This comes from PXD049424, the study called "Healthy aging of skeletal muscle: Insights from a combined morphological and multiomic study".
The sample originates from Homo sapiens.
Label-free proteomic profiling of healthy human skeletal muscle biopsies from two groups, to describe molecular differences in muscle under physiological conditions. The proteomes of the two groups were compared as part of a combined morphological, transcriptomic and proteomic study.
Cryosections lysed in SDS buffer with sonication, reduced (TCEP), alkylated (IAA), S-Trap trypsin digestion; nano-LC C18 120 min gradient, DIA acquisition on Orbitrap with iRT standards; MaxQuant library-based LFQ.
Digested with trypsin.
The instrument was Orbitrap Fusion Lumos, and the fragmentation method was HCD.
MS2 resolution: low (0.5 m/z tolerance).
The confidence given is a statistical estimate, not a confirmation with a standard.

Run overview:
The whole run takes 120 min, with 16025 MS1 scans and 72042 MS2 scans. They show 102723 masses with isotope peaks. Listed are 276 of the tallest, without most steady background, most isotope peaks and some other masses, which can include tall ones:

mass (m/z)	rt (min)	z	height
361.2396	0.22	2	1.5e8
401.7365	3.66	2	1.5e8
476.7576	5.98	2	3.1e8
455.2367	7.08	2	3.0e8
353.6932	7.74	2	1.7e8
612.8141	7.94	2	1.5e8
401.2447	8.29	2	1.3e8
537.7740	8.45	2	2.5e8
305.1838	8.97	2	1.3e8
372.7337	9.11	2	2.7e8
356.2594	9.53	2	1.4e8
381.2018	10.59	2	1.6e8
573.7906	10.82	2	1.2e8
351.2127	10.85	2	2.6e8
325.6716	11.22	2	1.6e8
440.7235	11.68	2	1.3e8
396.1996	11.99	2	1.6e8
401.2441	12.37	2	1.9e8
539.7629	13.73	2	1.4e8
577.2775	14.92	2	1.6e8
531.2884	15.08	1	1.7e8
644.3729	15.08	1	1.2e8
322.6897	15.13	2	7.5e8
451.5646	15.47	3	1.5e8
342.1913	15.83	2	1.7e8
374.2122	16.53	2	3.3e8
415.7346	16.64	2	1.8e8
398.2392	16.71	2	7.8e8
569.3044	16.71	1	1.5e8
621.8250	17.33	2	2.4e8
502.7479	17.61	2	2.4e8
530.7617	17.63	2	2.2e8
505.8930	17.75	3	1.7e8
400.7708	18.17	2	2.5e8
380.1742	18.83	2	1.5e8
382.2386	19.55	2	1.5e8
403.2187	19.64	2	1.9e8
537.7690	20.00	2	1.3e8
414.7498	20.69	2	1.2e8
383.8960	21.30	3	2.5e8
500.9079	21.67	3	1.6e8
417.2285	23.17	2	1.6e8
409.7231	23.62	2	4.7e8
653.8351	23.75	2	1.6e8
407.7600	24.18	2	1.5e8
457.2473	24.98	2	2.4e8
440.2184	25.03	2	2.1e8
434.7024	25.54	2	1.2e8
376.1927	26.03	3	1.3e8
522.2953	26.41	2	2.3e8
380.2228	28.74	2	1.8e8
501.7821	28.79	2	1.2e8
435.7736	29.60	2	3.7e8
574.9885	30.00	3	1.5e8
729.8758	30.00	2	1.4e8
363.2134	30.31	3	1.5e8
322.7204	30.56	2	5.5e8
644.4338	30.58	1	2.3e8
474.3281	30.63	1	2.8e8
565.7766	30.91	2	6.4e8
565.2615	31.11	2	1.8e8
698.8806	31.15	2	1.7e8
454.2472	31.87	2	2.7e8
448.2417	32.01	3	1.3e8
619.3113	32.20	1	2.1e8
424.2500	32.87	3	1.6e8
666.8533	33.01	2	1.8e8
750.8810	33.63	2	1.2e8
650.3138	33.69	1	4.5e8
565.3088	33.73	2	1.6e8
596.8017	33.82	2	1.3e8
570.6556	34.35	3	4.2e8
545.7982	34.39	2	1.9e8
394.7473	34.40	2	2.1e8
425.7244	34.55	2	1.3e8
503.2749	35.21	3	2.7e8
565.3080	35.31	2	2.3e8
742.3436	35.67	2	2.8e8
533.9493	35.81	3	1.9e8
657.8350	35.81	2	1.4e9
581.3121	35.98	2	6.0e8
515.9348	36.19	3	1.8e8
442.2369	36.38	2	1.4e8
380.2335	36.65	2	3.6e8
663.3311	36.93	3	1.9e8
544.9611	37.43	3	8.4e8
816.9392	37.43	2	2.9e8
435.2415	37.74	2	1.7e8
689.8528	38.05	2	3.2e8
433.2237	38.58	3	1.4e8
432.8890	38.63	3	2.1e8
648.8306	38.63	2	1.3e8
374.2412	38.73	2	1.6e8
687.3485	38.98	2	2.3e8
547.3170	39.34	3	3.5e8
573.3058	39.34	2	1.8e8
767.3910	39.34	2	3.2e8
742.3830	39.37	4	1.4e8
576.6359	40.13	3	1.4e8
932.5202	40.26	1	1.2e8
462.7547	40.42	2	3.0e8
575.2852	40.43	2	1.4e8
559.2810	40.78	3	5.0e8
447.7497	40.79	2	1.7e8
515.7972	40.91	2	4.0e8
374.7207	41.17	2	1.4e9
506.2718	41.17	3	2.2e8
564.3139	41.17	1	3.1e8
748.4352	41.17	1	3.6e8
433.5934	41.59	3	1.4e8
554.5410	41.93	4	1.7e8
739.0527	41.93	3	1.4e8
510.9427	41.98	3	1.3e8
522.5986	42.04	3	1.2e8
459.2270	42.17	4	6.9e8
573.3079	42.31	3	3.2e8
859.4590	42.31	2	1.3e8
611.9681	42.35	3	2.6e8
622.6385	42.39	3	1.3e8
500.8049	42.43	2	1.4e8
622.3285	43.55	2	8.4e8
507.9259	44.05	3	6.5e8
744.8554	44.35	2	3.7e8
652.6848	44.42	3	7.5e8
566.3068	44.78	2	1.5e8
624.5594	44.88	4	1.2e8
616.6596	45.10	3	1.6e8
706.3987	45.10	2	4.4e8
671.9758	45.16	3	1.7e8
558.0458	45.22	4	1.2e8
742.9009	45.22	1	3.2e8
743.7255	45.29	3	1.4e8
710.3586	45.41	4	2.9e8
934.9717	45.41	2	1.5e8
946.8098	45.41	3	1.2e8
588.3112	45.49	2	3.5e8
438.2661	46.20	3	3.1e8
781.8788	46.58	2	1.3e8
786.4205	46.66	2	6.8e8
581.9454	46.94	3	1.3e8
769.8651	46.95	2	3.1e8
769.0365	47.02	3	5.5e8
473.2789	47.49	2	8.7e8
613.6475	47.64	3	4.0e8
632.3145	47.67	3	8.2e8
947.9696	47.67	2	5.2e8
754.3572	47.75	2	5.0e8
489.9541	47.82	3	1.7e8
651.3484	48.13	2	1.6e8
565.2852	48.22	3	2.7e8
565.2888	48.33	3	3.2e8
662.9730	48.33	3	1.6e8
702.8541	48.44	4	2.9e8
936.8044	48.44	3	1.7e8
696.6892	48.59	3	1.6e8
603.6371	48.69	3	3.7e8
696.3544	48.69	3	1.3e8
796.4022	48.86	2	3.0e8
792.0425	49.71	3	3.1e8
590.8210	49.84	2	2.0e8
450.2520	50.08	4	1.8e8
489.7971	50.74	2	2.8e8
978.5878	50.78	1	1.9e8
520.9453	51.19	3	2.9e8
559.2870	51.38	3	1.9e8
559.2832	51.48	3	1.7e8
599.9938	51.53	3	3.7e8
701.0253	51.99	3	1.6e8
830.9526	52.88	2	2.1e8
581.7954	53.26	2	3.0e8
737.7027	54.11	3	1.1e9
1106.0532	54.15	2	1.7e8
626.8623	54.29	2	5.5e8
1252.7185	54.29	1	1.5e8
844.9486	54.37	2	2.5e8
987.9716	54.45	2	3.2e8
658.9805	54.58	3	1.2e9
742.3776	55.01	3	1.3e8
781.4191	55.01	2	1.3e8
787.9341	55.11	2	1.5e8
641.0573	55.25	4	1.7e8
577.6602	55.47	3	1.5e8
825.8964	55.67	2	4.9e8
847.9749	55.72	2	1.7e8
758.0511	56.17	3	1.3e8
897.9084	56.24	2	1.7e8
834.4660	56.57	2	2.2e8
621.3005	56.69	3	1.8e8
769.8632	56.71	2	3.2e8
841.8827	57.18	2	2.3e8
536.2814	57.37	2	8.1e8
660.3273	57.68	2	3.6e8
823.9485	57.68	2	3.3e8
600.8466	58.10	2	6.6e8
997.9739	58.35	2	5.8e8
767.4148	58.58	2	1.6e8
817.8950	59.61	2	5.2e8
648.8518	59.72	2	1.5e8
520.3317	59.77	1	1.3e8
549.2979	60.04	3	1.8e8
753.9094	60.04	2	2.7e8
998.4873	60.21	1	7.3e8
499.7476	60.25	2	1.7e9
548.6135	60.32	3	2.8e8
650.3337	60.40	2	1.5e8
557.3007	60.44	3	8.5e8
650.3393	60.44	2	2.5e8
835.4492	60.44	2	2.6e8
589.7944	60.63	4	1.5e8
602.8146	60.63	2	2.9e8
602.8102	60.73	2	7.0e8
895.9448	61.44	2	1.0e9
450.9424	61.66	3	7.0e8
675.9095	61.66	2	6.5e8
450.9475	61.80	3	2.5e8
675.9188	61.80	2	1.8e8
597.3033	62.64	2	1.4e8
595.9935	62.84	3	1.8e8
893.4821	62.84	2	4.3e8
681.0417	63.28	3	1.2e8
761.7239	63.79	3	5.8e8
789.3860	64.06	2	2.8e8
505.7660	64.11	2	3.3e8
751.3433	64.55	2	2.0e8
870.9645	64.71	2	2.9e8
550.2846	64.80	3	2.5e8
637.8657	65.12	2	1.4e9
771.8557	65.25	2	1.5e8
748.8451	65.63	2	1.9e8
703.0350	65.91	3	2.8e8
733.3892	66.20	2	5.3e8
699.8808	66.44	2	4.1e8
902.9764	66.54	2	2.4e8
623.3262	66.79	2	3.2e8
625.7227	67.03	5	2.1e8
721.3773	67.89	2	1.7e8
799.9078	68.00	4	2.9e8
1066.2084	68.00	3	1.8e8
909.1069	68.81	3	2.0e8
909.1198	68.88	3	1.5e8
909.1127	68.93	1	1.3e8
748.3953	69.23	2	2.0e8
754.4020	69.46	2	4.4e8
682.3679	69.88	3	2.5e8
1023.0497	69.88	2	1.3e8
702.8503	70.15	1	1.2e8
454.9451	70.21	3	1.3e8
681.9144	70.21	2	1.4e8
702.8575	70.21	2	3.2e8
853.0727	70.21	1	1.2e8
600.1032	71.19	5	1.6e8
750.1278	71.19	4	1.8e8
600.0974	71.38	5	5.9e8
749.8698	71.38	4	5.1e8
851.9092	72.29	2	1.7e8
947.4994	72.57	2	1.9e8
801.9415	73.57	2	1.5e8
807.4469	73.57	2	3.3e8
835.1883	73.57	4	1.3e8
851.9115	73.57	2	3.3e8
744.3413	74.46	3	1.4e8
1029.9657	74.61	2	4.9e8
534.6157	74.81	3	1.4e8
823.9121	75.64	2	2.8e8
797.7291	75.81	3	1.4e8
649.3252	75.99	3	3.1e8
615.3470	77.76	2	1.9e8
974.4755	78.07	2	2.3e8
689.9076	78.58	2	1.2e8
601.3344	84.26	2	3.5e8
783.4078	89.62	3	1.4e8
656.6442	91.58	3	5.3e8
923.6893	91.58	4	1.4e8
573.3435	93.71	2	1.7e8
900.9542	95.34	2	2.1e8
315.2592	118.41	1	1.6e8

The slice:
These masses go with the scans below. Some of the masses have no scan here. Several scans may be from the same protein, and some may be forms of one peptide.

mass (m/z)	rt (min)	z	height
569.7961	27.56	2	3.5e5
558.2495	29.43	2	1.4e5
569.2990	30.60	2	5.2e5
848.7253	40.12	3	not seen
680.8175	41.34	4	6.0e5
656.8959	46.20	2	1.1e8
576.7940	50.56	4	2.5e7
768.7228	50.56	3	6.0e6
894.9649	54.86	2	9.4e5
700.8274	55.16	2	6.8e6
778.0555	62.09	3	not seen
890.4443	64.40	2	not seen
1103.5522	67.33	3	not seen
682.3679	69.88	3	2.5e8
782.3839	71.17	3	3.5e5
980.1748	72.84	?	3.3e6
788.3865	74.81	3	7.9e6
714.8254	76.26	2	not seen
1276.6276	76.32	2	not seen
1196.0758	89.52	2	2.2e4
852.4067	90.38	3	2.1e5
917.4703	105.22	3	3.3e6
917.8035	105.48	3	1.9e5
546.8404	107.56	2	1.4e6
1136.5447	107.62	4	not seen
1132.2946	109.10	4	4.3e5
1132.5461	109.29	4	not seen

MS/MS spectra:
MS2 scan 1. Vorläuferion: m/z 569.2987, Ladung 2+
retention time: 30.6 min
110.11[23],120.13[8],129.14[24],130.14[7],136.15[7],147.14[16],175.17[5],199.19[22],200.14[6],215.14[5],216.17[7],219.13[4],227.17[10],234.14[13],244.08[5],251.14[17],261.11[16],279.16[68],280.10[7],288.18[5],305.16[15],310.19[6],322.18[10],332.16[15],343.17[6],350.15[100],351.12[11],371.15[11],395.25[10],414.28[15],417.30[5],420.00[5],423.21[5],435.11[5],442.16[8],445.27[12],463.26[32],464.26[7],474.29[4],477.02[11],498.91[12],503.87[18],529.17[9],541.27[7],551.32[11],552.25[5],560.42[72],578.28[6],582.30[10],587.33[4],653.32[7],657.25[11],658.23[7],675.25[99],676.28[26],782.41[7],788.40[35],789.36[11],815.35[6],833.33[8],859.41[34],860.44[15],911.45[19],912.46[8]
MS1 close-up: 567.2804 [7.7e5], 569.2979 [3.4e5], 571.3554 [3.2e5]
Proposed sequence: [Formyl]-IHALPTGDASK [85%]; another sequence or form [15%]
Peak annotations:
110.11	imm H
129.14	y1-H2O
147.14	y1
216.17	y2-H2O
234.14	y2
251.14	a2
261.11	b2-H2O
279.16	b2
288.18	y3-NH3
305.16	y3
322.18	a3
332.16	b3-H2O
350.15	b3
351.12	b3 isotope
445.27	b4-H2O
463.26	b4
464.26	b4 isotope
498.91	y10^2
560.42	parent-H2O^2
578.28	y6
675.25	y7
676.28	y7 isotope
788.40	y8
789.36	y8 isotope
815.35	b8-H2O
833.33	b8
859.41	y9
860.44	y9 isotope

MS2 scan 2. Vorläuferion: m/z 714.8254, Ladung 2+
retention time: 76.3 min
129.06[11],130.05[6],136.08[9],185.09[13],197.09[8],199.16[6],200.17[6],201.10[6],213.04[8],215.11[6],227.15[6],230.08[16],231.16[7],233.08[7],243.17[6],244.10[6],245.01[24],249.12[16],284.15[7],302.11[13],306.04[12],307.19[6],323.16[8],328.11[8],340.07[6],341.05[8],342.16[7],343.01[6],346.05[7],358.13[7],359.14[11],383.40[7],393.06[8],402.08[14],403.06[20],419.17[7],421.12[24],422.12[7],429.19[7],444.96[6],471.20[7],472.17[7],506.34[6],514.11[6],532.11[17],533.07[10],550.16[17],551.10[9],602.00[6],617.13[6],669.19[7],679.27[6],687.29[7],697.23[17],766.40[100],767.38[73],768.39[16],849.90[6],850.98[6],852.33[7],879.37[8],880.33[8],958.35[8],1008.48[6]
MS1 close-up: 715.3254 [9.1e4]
Proposed sequence: [Formyl]-YGGDEIPYSPFR [85%]; another sequence or form [15%]
Peak annotations:
136.08	imm Y
249.12	b2
306.04	b3
393.06	a4
403.06	b4-H2O
419.17	y3
421.12	b4
422.12	b4 isotope
506.34	y4
532.11	b5-H2O
550.16	b5
669.19	y5
766.40	y6
879.37	y7
1008.48	y8

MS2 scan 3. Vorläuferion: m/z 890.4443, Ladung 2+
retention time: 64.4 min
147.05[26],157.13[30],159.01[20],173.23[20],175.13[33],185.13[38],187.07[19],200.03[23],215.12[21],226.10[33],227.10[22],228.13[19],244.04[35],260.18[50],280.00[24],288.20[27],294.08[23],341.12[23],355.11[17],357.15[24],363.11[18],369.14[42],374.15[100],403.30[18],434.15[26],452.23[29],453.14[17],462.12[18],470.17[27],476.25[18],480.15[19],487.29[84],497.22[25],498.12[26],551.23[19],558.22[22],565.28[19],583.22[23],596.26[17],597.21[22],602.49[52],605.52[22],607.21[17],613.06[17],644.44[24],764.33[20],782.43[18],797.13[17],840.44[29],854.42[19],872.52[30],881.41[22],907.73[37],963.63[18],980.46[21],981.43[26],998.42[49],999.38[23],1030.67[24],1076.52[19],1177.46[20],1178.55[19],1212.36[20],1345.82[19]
Proposed sequence: QAPSIATIGSTC[Trioxidation]DLNLK [85%]; another sequence or form [15%]
Peak annotations:
147.05	y1
200.03	b2
260.18	y2
280.00	b3-NH3
357.15	y3-NH3
374.15	y3
480.15	b5-NH3
487.29	y4
497.22	b5
551.23	b6-NH3
602.49	y5
764.33	b8-H2O
782.43	b8
854.42	y7
881.41	parent-H2O^2
980.46	y9-H2O
981.43	y9-NH3
998.42	y9
999.38	y9 isotope

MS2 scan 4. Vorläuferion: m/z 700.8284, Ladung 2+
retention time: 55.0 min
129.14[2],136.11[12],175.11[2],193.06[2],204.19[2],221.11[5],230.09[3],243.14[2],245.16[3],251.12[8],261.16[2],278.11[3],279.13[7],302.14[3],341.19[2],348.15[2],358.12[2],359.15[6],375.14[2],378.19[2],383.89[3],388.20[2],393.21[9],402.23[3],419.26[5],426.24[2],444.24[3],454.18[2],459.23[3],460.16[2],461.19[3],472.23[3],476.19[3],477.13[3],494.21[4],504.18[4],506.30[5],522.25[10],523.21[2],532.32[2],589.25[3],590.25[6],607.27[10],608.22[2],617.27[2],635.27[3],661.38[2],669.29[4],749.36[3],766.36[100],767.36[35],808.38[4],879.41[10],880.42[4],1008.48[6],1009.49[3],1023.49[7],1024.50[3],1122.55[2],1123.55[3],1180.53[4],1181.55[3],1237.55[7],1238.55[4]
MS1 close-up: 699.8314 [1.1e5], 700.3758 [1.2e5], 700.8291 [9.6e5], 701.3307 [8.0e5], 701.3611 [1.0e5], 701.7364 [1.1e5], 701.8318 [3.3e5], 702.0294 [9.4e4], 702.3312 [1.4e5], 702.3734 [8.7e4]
Relative to scan 2, this peptide measures about 27.99 Da lighter. The peaks in common include scan 2's y3, y4, y5, y6, y7 and y8. Shifted by that mass: scan 2's b2 to 221.11, b3 to 278.11, b4 to 393.21, b5 to 522.25.
Proposed sequence: YGGDEIPYSPFR [99%]
Peak annotations:
175.11	y1
193.06	a2
221.11	b2
278.11	b3
375.14	b4-H2O
383.89	y6^2
393.21	b4
402.23	y3-NH3
419.26	y3
494.21	a5
504.18	b5-H2O
506.30	y4
522.25	b5
523.21	b5 isotope
607.27	a6
617.27	b6-H2O
635.27	b6
669.29	y5
749.36	y6-NH3
766.36	y6
767.36	y6 isotope
879.41	y7
880.42	y7 isotope
1008.48	y8
1009.49	y8 isotope
1123.55	y9
1180.53	y10
1181.55	y10 isotope
1237.55	y11
1238.55	y11 isotope

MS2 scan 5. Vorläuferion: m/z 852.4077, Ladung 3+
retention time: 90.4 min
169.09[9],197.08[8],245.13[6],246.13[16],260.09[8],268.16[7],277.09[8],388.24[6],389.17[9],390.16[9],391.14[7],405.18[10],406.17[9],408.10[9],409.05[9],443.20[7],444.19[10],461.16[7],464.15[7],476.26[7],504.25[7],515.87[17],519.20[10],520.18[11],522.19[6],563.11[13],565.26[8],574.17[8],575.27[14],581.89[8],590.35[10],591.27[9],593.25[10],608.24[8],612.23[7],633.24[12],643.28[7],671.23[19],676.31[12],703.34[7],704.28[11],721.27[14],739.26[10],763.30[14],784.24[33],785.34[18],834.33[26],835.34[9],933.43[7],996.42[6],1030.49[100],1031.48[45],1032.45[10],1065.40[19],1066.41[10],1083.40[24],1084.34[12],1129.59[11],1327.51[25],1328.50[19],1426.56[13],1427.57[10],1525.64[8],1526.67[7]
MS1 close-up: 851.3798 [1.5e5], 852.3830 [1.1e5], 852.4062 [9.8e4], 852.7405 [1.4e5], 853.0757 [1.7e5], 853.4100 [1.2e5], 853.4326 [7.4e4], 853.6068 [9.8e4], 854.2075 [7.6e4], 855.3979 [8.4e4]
Proposed sequence: [Formyl]-FNDEHIPDSPFVVPVASLSDDAR [50%]; another sequence or form [50%]
Peak annotations:
246.13	y2
405.18	b3
476.26	y4
515.87	y10^2
563.11	y5
565.26	y11^2
643.28	a5
671.23	b5
676.31	y6
763.30	y7
784.24	b6
785.34	b6 isotope
834.33	y8
835.34	y8 isotope
933.43	y9
996.42	b8
1030.49	y10
1031.48	y10 isotope
1065.40	b9-H2O
1083.40	b9
1084.34	b9 isotope
1129.59	y11
1327.51	b11
1328.50	b11 isotope
1426.56	b12
1427.57	b12 isotope
1525.64	b13
1526.67	b13 isotope

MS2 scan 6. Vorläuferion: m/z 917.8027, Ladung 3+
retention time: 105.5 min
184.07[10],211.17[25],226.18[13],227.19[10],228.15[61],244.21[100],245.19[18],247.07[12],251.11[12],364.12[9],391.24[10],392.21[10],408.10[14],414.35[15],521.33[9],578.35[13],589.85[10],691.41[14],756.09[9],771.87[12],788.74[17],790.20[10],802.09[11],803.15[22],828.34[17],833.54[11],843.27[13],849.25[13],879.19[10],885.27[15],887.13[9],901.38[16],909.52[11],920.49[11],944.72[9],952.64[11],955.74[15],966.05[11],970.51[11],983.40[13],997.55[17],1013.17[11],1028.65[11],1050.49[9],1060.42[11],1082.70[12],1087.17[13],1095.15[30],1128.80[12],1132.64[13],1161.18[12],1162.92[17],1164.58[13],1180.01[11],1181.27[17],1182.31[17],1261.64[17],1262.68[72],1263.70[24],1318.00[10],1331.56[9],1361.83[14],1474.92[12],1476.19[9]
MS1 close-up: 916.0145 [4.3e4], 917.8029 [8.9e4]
Proposed sequence: VQYTAYEEGVHLVEVLYDEVAVPK selected as M+1 [60%]; another sequence or form [40%]
Peak annotations:
211.17	b2-NH3
226.18	y2-H2O
228.15	b2
244.21	y2
391.24	b3
414.35	y4
589.85	y16^3
920.49	y8
997.55	b17^2
1013.17	y18^2
1132.64	y10
1261.64	y11

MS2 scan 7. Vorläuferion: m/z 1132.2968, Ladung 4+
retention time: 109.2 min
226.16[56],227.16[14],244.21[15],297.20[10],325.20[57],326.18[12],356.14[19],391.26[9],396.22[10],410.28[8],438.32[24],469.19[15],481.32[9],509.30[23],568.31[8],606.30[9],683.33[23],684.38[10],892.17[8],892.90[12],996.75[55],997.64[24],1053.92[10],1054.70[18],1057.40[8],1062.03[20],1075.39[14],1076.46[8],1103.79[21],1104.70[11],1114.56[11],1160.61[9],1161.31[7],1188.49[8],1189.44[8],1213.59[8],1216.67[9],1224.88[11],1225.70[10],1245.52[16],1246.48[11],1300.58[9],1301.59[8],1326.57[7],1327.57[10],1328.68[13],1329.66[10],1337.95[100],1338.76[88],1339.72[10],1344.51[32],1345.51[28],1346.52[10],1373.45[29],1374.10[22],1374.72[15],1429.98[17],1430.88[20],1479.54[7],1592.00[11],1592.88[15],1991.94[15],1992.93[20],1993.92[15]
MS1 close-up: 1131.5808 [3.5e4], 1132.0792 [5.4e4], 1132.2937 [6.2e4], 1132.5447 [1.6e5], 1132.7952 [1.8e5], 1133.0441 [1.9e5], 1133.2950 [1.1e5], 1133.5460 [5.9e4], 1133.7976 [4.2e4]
Proposed sequence: EAMQQADDWLGVPQVIAPEEIVDPNVDEHSVMTYLSQFPK [90%]
Peak annotations:
226.16	y2-H2O
244.21	y2
391.26	y3
606.30	y5
892.17	y23^3
996.75	y17^2
1053.92	y18^2
1057.40	b9-H2O
1075.39	b9
1076.46	b9 isotope
1103.79	y19^2
1114.56	y9
1161.31	b21^2
1188.49	b10
1213.59	y10
1224.88	y21^2
1245.52	b11
1246.48	b11 isotope
1300.58	y11
1301.59	y11 isotope
1326.57	b12-H2O
1327.57	b12-NH3
1328.68	y23-H2O^2
1337.95	y23^2
1344.51	b12
1345.51	b12 isotope
1374.10	b25^2
1429.98	y25^2
1479.54	y26^2
1592.00	y28^2
1991.94	y17
1992.93	y17 isotope

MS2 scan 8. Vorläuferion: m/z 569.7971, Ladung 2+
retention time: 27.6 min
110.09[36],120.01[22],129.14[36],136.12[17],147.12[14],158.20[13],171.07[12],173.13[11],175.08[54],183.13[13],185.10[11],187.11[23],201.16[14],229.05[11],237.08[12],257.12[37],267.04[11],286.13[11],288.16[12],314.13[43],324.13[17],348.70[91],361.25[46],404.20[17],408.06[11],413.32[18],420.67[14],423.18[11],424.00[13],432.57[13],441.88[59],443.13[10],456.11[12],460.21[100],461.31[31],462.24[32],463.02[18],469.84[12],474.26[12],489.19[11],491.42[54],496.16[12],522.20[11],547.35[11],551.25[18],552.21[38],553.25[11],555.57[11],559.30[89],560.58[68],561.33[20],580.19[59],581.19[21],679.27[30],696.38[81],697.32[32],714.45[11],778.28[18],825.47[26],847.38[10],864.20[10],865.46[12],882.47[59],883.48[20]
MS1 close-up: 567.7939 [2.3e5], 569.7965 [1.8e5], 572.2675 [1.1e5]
Proposed sequence: [Formyl]-EVGEHVVSVR [90%]
Peak annotations:
110.09	imm H
175.08	y1
229.05	a2
257.12	b2
286.13	a3
314.13	b3
348.70	y6^2
361.25	y3
413.32	y7^2
441.88	y8^2
443.13	b4
460.21	y4
461.31	y4 isotope
491.42	y9^2
559.30	y5
560.58	parent-H2O^2
580.19	b5
581.19	b5 isotope
679.27	b6
696.38	y6
697.32	y6 isotope
778.28	b7
825.47	y7
847.38	b8-H2O
865.46	b8 or y8-NH3
882.47	y8
883.48	y8 isotope

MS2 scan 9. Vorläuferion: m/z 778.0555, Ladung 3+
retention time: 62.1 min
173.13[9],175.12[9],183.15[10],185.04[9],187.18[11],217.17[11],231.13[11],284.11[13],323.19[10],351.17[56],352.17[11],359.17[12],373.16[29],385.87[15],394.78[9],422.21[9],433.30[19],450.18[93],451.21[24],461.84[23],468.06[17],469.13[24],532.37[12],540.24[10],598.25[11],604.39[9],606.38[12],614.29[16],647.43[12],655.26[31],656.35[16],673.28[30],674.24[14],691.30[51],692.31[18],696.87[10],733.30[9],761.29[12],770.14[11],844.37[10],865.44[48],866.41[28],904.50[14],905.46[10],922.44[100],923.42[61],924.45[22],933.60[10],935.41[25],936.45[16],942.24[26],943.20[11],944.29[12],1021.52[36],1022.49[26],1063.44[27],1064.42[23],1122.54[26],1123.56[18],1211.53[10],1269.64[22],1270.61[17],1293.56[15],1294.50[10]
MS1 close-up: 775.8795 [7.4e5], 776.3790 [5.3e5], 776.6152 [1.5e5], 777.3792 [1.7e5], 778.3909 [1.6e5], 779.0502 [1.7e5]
Proposed sequence: unassigned

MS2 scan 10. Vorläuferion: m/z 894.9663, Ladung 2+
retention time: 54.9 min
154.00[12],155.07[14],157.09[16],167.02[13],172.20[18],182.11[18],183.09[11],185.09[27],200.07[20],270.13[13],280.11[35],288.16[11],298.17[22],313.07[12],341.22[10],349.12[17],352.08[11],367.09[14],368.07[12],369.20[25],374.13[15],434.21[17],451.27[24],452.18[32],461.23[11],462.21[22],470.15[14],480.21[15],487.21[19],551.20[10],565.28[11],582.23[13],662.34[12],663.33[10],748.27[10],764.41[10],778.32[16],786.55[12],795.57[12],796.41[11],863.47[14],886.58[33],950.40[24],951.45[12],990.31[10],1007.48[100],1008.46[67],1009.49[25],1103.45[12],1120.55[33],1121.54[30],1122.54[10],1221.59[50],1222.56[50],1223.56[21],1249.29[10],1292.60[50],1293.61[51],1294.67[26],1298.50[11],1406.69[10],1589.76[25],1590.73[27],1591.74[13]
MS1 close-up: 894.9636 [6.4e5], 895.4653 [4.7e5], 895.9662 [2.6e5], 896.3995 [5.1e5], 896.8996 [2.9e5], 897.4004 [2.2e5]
Compared with scan 3, the neutral mass is about 9.04 Da heavier. Recurring here: that scan's b2, y3 and y4. Shifted by that mass: scan 3's y7 to 863.47, y9 to 1007.48.
Proposed sequence: QAPSIATIGSTC[Carbamidomethyl]DLNLK [99%]
Peak annotations:
172.20	a2
182.11	b2-H2O
200.07	b2
280.11	b3-NH3
367.09	b4-NH3
374.13	y3
480.21	b5-NH3
487.21	y4
551.20	b6-NH3
764.41	b8-H2O
786.55	y15-H2O^2
795.57	y15^2
863.47	y7
950.40	y8
951.45	y8 isotope
1007.48	y9
1008.46	y9 isotope
1120.55	y10
1221.59	y11
1292.60	y12
1293.61	y12 isotope
1589.76	y15
1590.73	y15 isotope

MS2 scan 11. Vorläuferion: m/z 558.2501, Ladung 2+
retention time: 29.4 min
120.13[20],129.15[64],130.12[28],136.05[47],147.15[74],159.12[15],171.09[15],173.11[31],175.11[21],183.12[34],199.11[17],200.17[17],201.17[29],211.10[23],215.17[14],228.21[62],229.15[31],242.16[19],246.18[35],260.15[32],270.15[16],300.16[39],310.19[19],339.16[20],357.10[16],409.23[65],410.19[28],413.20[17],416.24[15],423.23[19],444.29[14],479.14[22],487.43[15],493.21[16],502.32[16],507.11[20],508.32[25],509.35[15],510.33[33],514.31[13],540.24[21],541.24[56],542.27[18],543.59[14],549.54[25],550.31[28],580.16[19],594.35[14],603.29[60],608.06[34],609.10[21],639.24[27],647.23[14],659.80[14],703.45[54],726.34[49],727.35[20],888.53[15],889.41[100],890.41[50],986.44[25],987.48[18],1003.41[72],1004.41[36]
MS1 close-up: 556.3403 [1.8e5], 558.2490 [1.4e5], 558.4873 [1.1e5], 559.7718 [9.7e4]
Proposed sequence: TPC[Trioxidation]EEVYVK [85%]; another sequence or form [15%]
Peak annotations:
129.15	y1-H2O
136.05	imm Y
147.15	y1
171.09	a2
199.11	b2
228.21	y2-H2O
246.18	y2
409.23	y3
479.14	b4
508.32	y4
549.54	parent-H2O^2
608.06	b5

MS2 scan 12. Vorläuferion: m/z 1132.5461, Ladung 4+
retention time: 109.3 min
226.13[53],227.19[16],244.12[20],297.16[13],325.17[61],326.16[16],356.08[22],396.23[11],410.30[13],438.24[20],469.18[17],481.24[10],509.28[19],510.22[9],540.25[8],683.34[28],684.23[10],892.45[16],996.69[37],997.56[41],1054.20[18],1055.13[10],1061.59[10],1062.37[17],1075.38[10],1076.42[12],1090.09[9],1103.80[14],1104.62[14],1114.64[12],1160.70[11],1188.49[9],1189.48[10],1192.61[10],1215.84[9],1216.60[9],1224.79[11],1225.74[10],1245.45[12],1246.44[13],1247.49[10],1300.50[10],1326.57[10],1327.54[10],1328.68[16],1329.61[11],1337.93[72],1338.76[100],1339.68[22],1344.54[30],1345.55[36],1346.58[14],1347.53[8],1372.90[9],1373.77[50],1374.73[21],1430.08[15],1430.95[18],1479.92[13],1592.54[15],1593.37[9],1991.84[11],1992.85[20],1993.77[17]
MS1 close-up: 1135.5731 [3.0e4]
Compared with scan 7, this peptide measures about 1.00 Da heavier. Shared peaks include that scan's y2, y9, y11, y17^2, y23^2, y23^3, y25^2 and y26^2.
Proposed sequence: EAMQQADDWLGVPQVIAPEEIVDPN[Deamidated]VDEHSVMTYLSQFPK [55%]; EAMQQADDWLGVPQVIAPEEIVDPNVDEHSVMTYLSQFPK selected as M+1 [20%]; another sequence or form [25%]
Peak annotations, taking the likeliest candidate:
226.13	y2-H2O
244.12	y2
892.45	y23^3
996.69	y17^2
1075.38	b9
1114.64	y9
1160.70	y20^2
1188.49	b10
1245.45	b11
1300.50	y11
1326.57	b12-H2O
1327.54	b12-NH3
1337.93	y23^2
1344.54	b12
1373.77	y24^2
1430.08	y25^2
1479.92	y26^2
1592.54	y28^2
1992.85	y17
1993.77	y17 isotope

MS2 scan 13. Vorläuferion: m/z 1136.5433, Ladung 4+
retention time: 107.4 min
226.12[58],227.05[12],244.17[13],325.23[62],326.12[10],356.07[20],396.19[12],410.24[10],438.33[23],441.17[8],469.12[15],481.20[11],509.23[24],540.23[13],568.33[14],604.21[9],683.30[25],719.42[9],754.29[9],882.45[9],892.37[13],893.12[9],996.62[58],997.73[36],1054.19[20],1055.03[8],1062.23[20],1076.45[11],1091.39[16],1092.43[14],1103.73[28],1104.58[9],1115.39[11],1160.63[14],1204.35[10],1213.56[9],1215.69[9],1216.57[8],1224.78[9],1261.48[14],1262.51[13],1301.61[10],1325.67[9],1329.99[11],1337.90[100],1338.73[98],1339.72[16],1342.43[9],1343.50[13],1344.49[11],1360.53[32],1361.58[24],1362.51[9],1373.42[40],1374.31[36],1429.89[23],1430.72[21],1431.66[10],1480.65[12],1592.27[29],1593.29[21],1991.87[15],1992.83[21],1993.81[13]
Proposed sequence: EAM[Oxidation]QQADDWLGVPQVIAPEEIVDPNVDEHSVMTYLSQFPK selected as M+1 [55%]; EAM[Oxidation]QQADDWLGVPQVIAPEEIVDPN[Deamidated]VDEHSVMTYLSQFPK [10%]; EAM[Oxidation]QQADDWLGVPQ[Deamidated]VIAPEEIVDPNVDEHSVMTYLSQFPK [10%]; another sequence or form [25%]
Peak annotations, taking the likeliest candidate:
226.12	y2-H2O
244.17	y2
604.21	b5
719.42	y6
882.45	y7
892.37	y23^3
996.62	y17^2
1054.19	y18^2
1091.39	b9
1092.43	b9 isotope
1103.73	y19^2 or b20-H2O^2
1204.35	b10
1213.56	y10
1215.69	y21-H2O^2
1224.78	y21^2
1261.48	b11
1262.51	b11 isotope
1337.90	y23^2
1342.43	b12-H2O
1343.50	b12-NH3
1344.49	b12-NH3 isotope
1360.53	b12
1361.58	b12 isotope
1373.42	y24^2
1429.89	y25^2
1592.27	y28^2
1991.87	y17
1992.83	y17 isotope

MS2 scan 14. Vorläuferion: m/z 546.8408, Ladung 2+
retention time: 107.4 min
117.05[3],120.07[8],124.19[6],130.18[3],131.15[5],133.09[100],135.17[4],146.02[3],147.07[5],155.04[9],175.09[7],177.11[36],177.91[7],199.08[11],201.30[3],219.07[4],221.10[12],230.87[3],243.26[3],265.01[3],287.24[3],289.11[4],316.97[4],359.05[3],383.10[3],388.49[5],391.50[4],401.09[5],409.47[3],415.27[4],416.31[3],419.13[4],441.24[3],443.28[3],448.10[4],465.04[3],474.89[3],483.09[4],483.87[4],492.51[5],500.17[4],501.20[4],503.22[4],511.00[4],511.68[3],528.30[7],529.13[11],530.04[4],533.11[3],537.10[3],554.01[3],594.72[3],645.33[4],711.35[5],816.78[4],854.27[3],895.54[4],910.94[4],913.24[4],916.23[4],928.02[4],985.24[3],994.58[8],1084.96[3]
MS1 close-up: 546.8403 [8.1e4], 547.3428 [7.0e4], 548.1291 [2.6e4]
Proposed sequence: unknown

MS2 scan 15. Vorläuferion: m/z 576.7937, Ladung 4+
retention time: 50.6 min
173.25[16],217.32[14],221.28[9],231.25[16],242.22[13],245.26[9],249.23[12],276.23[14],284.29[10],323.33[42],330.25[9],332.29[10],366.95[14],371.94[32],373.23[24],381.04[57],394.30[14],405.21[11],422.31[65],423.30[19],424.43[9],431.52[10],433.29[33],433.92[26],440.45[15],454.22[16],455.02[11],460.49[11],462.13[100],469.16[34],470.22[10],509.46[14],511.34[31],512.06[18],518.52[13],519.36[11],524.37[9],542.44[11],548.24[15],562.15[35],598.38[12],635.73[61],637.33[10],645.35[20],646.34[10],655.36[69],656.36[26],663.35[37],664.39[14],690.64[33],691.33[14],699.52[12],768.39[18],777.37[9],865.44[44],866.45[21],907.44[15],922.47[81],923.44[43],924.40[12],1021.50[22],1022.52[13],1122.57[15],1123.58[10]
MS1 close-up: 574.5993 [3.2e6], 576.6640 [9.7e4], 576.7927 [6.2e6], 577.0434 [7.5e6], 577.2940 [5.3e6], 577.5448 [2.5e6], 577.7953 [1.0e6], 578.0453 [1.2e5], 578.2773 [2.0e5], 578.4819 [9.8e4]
Proposed sequence: GQHVPGSPFQFTVGPLGEGGAHK [99%]
Peak annotations:
284.29	y2
332.29	b7^2
381.04	b8^2
405.21	b4-NH3
422.31	b4
423.30	b4 isotope
433.29	y9^2
454.22	b9^2
469.16	y5
470.22	y5 isotope
511.34	y11^2
518.52	b10^2
548.24	a6 or y16^3
562.15	y12^2
598.38	y6
635.73	y13^2
637.33	y7-H2O
645.35	b7-H2O
646.34	b7-H2O isotope
655.36	y7
656.36	y7 isotope
663.35	b7
664.39	b7 isotope
699.52	y14^2
768.39	y8
865.44	y9
866.45	y9 isotope
907.44	b9
922.47	y10
923.44	y10 isotope
1021.50	y11
1022.52	y11 isotope
1122.57	y12
1123.58	y12 isotope

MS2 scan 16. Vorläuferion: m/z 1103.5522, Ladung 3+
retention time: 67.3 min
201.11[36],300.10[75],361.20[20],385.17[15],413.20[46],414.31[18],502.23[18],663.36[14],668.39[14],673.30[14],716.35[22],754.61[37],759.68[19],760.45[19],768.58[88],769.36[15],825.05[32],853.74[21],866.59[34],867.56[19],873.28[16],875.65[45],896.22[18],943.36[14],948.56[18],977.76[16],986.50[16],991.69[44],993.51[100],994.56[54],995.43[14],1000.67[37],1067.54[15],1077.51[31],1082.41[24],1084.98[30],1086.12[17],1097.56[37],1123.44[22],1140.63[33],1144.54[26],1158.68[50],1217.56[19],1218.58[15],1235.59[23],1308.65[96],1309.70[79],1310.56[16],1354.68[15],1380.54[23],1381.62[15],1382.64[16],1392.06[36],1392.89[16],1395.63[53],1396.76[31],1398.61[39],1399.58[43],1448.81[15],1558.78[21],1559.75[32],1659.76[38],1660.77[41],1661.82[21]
Proposed sequence: unknown

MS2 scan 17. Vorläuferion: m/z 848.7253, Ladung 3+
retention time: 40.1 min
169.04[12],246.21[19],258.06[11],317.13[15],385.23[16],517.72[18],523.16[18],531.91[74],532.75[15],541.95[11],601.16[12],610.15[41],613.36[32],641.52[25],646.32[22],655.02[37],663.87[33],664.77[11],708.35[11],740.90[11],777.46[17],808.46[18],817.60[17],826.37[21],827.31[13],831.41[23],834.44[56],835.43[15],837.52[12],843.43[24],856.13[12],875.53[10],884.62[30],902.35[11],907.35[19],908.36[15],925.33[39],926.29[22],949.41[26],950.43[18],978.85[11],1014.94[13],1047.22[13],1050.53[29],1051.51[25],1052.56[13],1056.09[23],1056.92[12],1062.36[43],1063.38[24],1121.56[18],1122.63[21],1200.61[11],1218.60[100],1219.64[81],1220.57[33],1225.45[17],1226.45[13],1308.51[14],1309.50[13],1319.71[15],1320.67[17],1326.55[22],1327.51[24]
Proposed sequence: [Formyl]-DNGDGTHTVHYTPATDGPYTVAVK [70%]; another sequence or form [30%]
Peak annotations:
246.21	y2
258.06	b2
317.13	y3
531.91	b10^2
610.15	y12^2
613.36	b11^2
655.02	b12-H2O^2
663.87	b12^2
777.46	y7
826.37	b8
827.31	b8 isotope
834.44	y8
835.43	y8 isotope
856.13	b16^2
875.53	b17-H2O^2
884.62	b17^2
907.35	b9-H2O
925.33	b9
926.29	b9 isotope
949.41	y9
950.43	y9 isotope
978.85	y18^2
1050.53	y10
1051.51	y10 isotope
1056.09	b20-H2O^2
1062.36	b10
1063.38	b10 isotope
1121.56	y11
1218.60	y12
1219.64	y12 isotope
1225.45	b11
1226.45	b11 isotope
1308.51	b12-H2O
1309.50	b12-H2O isotope
1319.71	y13
1326.55	b12

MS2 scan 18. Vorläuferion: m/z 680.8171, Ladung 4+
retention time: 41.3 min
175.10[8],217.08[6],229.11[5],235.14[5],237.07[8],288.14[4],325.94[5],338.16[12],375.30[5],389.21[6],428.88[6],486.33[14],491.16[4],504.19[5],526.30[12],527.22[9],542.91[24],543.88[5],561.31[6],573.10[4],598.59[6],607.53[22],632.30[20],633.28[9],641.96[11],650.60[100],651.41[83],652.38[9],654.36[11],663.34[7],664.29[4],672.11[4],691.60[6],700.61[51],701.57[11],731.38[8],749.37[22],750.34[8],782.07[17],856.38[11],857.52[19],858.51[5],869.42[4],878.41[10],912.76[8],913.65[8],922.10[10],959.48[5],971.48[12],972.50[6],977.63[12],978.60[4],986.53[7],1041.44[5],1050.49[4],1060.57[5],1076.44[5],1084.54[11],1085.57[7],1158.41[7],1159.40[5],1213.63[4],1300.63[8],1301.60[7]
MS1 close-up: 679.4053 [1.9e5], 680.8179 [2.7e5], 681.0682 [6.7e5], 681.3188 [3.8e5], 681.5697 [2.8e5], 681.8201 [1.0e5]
Proposed sequence: VHTPSGAVEEC[Trioxidation]YVSELDSDKHTIR [90%]
Peak annotations:
175.10	y1
237.07	b2
288.14	y2
338.16	b3
375.30	b8^2
389.21	y3
428.88	y7^2
486.33	y8^2
526.30	y4
542.91	y9^2
561.31	b6-H2O
607.53	y10^2
632.30	b7-H2O
633.28	b7-H2O isotope
654.36	y5
700.61	y12^2
731.38	b8-H2O
749.37	b8
750.34	b8 isotope
782.07	y13^2
856.38	y7
857.52	y14^2
878.41	b9
922.10	y15^2
971.48	y8
972.50	y8 isotope
977.63	y16-H2O^2
986.53	y16^2
1084.54	y9
1085.57	y9 isotope
1158.41	b11
1159.40	b11 isotope
1213.63	y10
1300.63	y11
1301.60	y11 isotope

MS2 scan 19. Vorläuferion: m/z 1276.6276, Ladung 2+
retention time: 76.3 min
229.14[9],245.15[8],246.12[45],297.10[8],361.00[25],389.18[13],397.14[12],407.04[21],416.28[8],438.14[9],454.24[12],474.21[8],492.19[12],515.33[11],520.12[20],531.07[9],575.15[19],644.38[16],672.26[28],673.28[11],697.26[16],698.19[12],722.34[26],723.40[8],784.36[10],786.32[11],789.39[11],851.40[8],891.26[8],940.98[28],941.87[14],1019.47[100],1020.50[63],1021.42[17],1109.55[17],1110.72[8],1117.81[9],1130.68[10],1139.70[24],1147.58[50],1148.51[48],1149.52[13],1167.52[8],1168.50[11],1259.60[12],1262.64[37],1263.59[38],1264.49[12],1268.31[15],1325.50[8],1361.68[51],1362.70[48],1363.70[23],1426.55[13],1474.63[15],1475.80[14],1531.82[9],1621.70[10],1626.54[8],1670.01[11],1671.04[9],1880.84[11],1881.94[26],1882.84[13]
Proposed sequence: AFGPGLEPTGC[Trioxidation]IVDKPAEFTIDAR [80%]; another sequence or form [20%]
Peak annotations:
229.14	y2-NH3
246.12	y2
361.00	y3
474.21	y4
515.33	a6
575.15	y5
644.38	a7
672.26	b7
673.28	b7 isotope
722.34	y6
723.40	y6 isotope
851.40	y7
940.98	y17^2
1019.47	y9
1020.50	y9 isotope
1147.58	y10
1167.52	y22^2
1262.64	y11
1361.68	y12
1362.70	y12 isotope
1474.63	y13
1475.80	y13 isotope
1880.84	y17

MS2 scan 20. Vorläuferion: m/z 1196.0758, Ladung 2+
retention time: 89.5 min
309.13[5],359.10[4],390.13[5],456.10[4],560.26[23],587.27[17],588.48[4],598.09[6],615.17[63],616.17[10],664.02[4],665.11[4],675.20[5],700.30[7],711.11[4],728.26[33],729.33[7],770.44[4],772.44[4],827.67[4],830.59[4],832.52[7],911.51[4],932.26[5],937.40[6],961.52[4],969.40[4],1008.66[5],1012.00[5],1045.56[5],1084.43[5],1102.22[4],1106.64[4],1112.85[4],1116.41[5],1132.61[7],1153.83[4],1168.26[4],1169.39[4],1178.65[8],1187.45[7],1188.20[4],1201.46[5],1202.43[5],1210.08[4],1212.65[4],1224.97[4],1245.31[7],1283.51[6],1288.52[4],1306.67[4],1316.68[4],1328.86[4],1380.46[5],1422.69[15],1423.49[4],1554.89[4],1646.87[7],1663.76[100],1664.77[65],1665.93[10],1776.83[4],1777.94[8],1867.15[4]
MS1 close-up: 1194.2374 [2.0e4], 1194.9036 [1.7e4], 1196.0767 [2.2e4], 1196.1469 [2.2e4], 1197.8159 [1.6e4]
Proposed sequence: [Formyl]-YDGNHIPGSPLQFYVDAINSR [35%]; another sequence or form [65%]
Peak annotations:
359.10	y3-NH3
560.26	y5
587.27	a5
598.09	b5-NH3
615.17	b5
616.17	b5 isotope
675.20	y6
700.30	a6
711.11	b6-NH3
728.26	b6
729.33	b6 isotope
832.52	y15^2
937.40	y8
969.40	b9
1084.43	y9
1212.65	y10
1422.69	y12
1646.87	y15-NH3
1663.76	y15
1664.77	y15 isotope
1776.83	y16

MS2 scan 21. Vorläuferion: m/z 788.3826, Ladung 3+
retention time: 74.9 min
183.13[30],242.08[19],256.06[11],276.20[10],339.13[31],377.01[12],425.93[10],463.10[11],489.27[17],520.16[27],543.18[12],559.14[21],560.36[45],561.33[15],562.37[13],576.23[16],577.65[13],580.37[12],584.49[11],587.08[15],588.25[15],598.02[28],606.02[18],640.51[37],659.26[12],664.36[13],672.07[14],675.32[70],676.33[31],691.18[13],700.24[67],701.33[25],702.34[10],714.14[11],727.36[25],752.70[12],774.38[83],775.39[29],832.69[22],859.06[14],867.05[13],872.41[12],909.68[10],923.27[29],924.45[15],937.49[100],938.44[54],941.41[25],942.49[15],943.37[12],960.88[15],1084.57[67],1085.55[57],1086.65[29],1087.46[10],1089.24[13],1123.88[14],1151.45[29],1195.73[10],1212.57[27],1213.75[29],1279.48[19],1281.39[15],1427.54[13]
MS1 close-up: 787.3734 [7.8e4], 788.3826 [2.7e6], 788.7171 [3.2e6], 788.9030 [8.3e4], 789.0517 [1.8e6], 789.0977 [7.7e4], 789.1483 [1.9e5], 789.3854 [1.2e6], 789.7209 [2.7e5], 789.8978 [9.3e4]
Proposed sequence: YDGNHIPGSPLQFYVDAINSR [99%]
Peak annotations:
489.27	y4
520.16	b10^2
560.36	y5
561.33	y5 isotope
576.23	b11^2
587.08	b5
640.51	b12^2
675.32	y6
676.33	y6 isotope
700.24	b6
701.33	b6 isotope
714.14	b13^2
774.38	y7
775.39	y7 isotope
832.69	y15^2
937.49	y8
938.44	y8 isotope
941.41	b9
942.49	b9 isotope
1084.57	y9
1085.55	y9 isotope
1151.45	b11
1212.57	y10
1279.48	b12

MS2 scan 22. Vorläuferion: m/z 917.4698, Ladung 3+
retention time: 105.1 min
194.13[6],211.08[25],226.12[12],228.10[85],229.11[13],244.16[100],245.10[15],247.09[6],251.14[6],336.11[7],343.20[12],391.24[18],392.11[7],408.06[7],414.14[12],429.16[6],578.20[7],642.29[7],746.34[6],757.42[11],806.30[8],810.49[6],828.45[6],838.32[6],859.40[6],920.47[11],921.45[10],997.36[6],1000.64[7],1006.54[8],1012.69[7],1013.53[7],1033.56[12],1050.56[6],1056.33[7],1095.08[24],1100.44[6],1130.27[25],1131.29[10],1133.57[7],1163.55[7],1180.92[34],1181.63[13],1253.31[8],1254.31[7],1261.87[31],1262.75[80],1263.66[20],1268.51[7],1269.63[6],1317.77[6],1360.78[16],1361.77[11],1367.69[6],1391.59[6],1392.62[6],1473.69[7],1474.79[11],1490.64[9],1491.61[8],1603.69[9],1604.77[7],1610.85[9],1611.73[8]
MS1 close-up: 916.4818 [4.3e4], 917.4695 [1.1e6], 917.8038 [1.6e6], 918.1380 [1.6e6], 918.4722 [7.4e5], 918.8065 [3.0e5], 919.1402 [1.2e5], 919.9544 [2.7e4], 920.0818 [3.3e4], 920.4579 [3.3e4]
Proposed sequence: VQYTAYEEGVHLVEVLYDEVAVPK [99%]
Peak annotations:
211.08	b2-NH3
226.12	y2-H2O
228.10	b2
244.16	y2
343.20	y3
391.24	b3
414.14	y4
642.29	y6
757.42	y7
806.30	y14^2
838.32	b7-NH3
859.40	b15^2
920.47	y8
997.36	b17^2
1033.56	y9
1130.27	y20^2
1180.92	y21^2
1253.31	y22-H2O^2
1261.87	y22^2 or y11
1360.78	y12
1361.77	y12 isotope
1473.69	y13
1610.85	y14
1611.73	y14 isotope

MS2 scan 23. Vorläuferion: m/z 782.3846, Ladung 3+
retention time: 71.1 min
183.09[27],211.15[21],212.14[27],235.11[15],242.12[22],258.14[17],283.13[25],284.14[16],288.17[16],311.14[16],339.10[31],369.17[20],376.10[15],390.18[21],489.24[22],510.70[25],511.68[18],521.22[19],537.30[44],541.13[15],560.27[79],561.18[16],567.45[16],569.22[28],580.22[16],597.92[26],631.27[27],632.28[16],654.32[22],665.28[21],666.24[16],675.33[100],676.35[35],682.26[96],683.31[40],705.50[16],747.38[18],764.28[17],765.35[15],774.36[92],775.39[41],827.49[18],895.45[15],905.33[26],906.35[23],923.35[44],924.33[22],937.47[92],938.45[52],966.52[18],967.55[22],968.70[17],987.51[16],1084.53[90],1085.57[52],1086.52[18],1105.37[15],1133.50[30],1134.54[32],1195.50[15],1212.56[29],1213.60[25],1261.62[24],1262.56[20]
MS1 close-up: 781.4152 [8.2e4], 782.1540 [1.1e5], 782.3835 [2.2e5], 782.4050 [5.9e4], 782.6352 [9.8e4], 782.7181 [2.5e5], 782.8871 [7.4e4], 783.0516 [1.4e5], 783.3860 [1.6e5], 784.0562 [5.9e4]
Relative to scan 21, the neutral mass is about 17.99 Da lighter. Recurring here: scan 21's y4, y5, y6, y7, y8, y9 and y10. Moved by the same mass, divided by the ion's charge: scan 21's b5 to 569.22, b6 to 682.26, b9 to 923.35, b10^2 to 510.70, b11 to 1133.50.
Proposed sequence: YD[Dehydrated]GNHIPGSPLQFYVDAINSR [80%]; another sequence or form [20%]
Peak annotations:
376.10	y3
390.18	b7^2
489.24	y4
510.70	b10^2
560.27	y5
561.18	y5 isotope
567.45	b11^2
569.22	b5
597.92	y10-H2O^2
631.27	b12^2
654.32	y11-H2O^2 or a6
665.28	b6-NH3
675.33	y6
676.35	y6 isotope
682.26	b6
683.31	b6 isotope
774.36	y7
775.39	y7 isotope
905.33	b9-H2O
923.35	b9
924.33	b9 isotope
937.47	y8
938.45	y8 isotope
1084.53	y9
1085.57	y9 isotope
1133.50	b11
1195.50	y10-NH3
1212.56	y10
1213.60	y10 isotope
1261.62	b12
1262.56	b12 isotope

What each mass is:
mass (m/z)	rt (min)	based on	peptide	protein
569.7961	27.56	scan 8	[Formyl]-EVGEHVVSVR	FLNC
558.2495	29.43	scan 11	TPC[Trioxidation]EEVYVK	FLNC
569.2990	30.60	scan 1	[Formyl]-IHALPTGDASK	FLNC
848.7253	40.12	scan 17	[Formyl]-DNGDGTHTVHYTPATDGPYTVAVK (uncertain)	FLNC, if the peptide is right
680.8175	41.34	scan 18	VHTPSGAVEEC[Trioxidation]YVSELDSDKHTIR	FLNC
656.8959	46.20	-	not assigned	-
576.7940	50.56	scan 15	GQHVPGSPFQFTVGPLGEGGAHK	FLNC (or a close relative)
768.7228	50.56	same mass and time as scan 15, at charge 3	GQHVPGSPFQFTVGPLGEGGAHK	FLNC (or a close relative)
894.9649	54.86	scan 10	QAPSIATIGSTC[Carbamidomethyl]DLNLK	FLNC
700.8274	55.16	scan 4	YGGDEIPYSPFR	FLNC
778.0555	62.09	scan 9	not assigned	-
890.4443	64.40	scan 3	QAPSIATIGSTC[Trioxidation]DLNLK	FLNC
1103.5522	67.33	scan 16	not assigned	-
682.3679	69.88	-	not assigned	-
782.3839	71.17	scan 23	YD[Dehydrated]GNHIPGSPLQFYVDAINSR (uncertain)	FLNC, if the peptide is right
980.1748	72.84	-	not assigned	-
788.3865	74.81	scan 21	YDGNHIPGSPLQFYVDAINSR	FLNC
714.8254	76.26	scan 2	[Formyl]-YGGDEIPYSPFR	FLNC
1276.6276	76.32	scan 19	AFGPGLEPTGC[Trioxidation]IVDKPAEFTIDAR (uncertain)	FLNC, if the peptide is right
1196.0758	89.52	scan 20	[Formyl]-YDGNHIPGSPLQFYVDAINSR (only a guess)	FLNC, if the peptide is right
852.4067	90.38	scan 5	[Formyl]-FNDEHIPDSPFVVPVASLSDDAR (only a guess)	FLNC, if the peptide is right
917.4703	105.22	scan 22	VQYTAYEEGVHLVEVLYDEVAVPK	FLNC
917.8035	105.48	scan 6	VQYTAYEEGVHLVEVLYDEVAVPK selected as M+1 (uncertain)	FLNC, if the peptide is right
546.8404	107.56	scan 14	not assigned	-
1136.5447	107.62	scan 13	EAM[Oxidation]QQADDWLGVPQVIAPEEIVDPNVDEHSVMTYLSQFPK selected as M+1 (uncertain)	FLNC, if the peptide is right
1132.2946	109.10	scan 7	EAMQQADDWLGVPQVIAPEEIVDPNVDEHSVMTYLSQFPK	FLNC
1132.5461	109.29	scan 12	EAMQQADDWLGVPQVIAPEEIVDPN[Deamidated]VDEHSVMTYLSQFPK (uncertain)	FLNC, if the peptide is right

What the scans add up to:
- Scans 1, 2, 3, 4, 7, 8, 10, 11, 15, 18, 21 and 22: 10 peptides of Filamin-C (FLNC, Q14315). These scans cover residues 220-259, 1314-1337, 1616-1638, 1840-1860, 2009-2018, 2143-2159, 2294-2316, 2444-2467 and 2677-2685 of its 2725 residues. 1 of the peptides could also come from a close relative. Scans 5, 6, 12, 13, 17, 19, 20 and 23 may belong here too.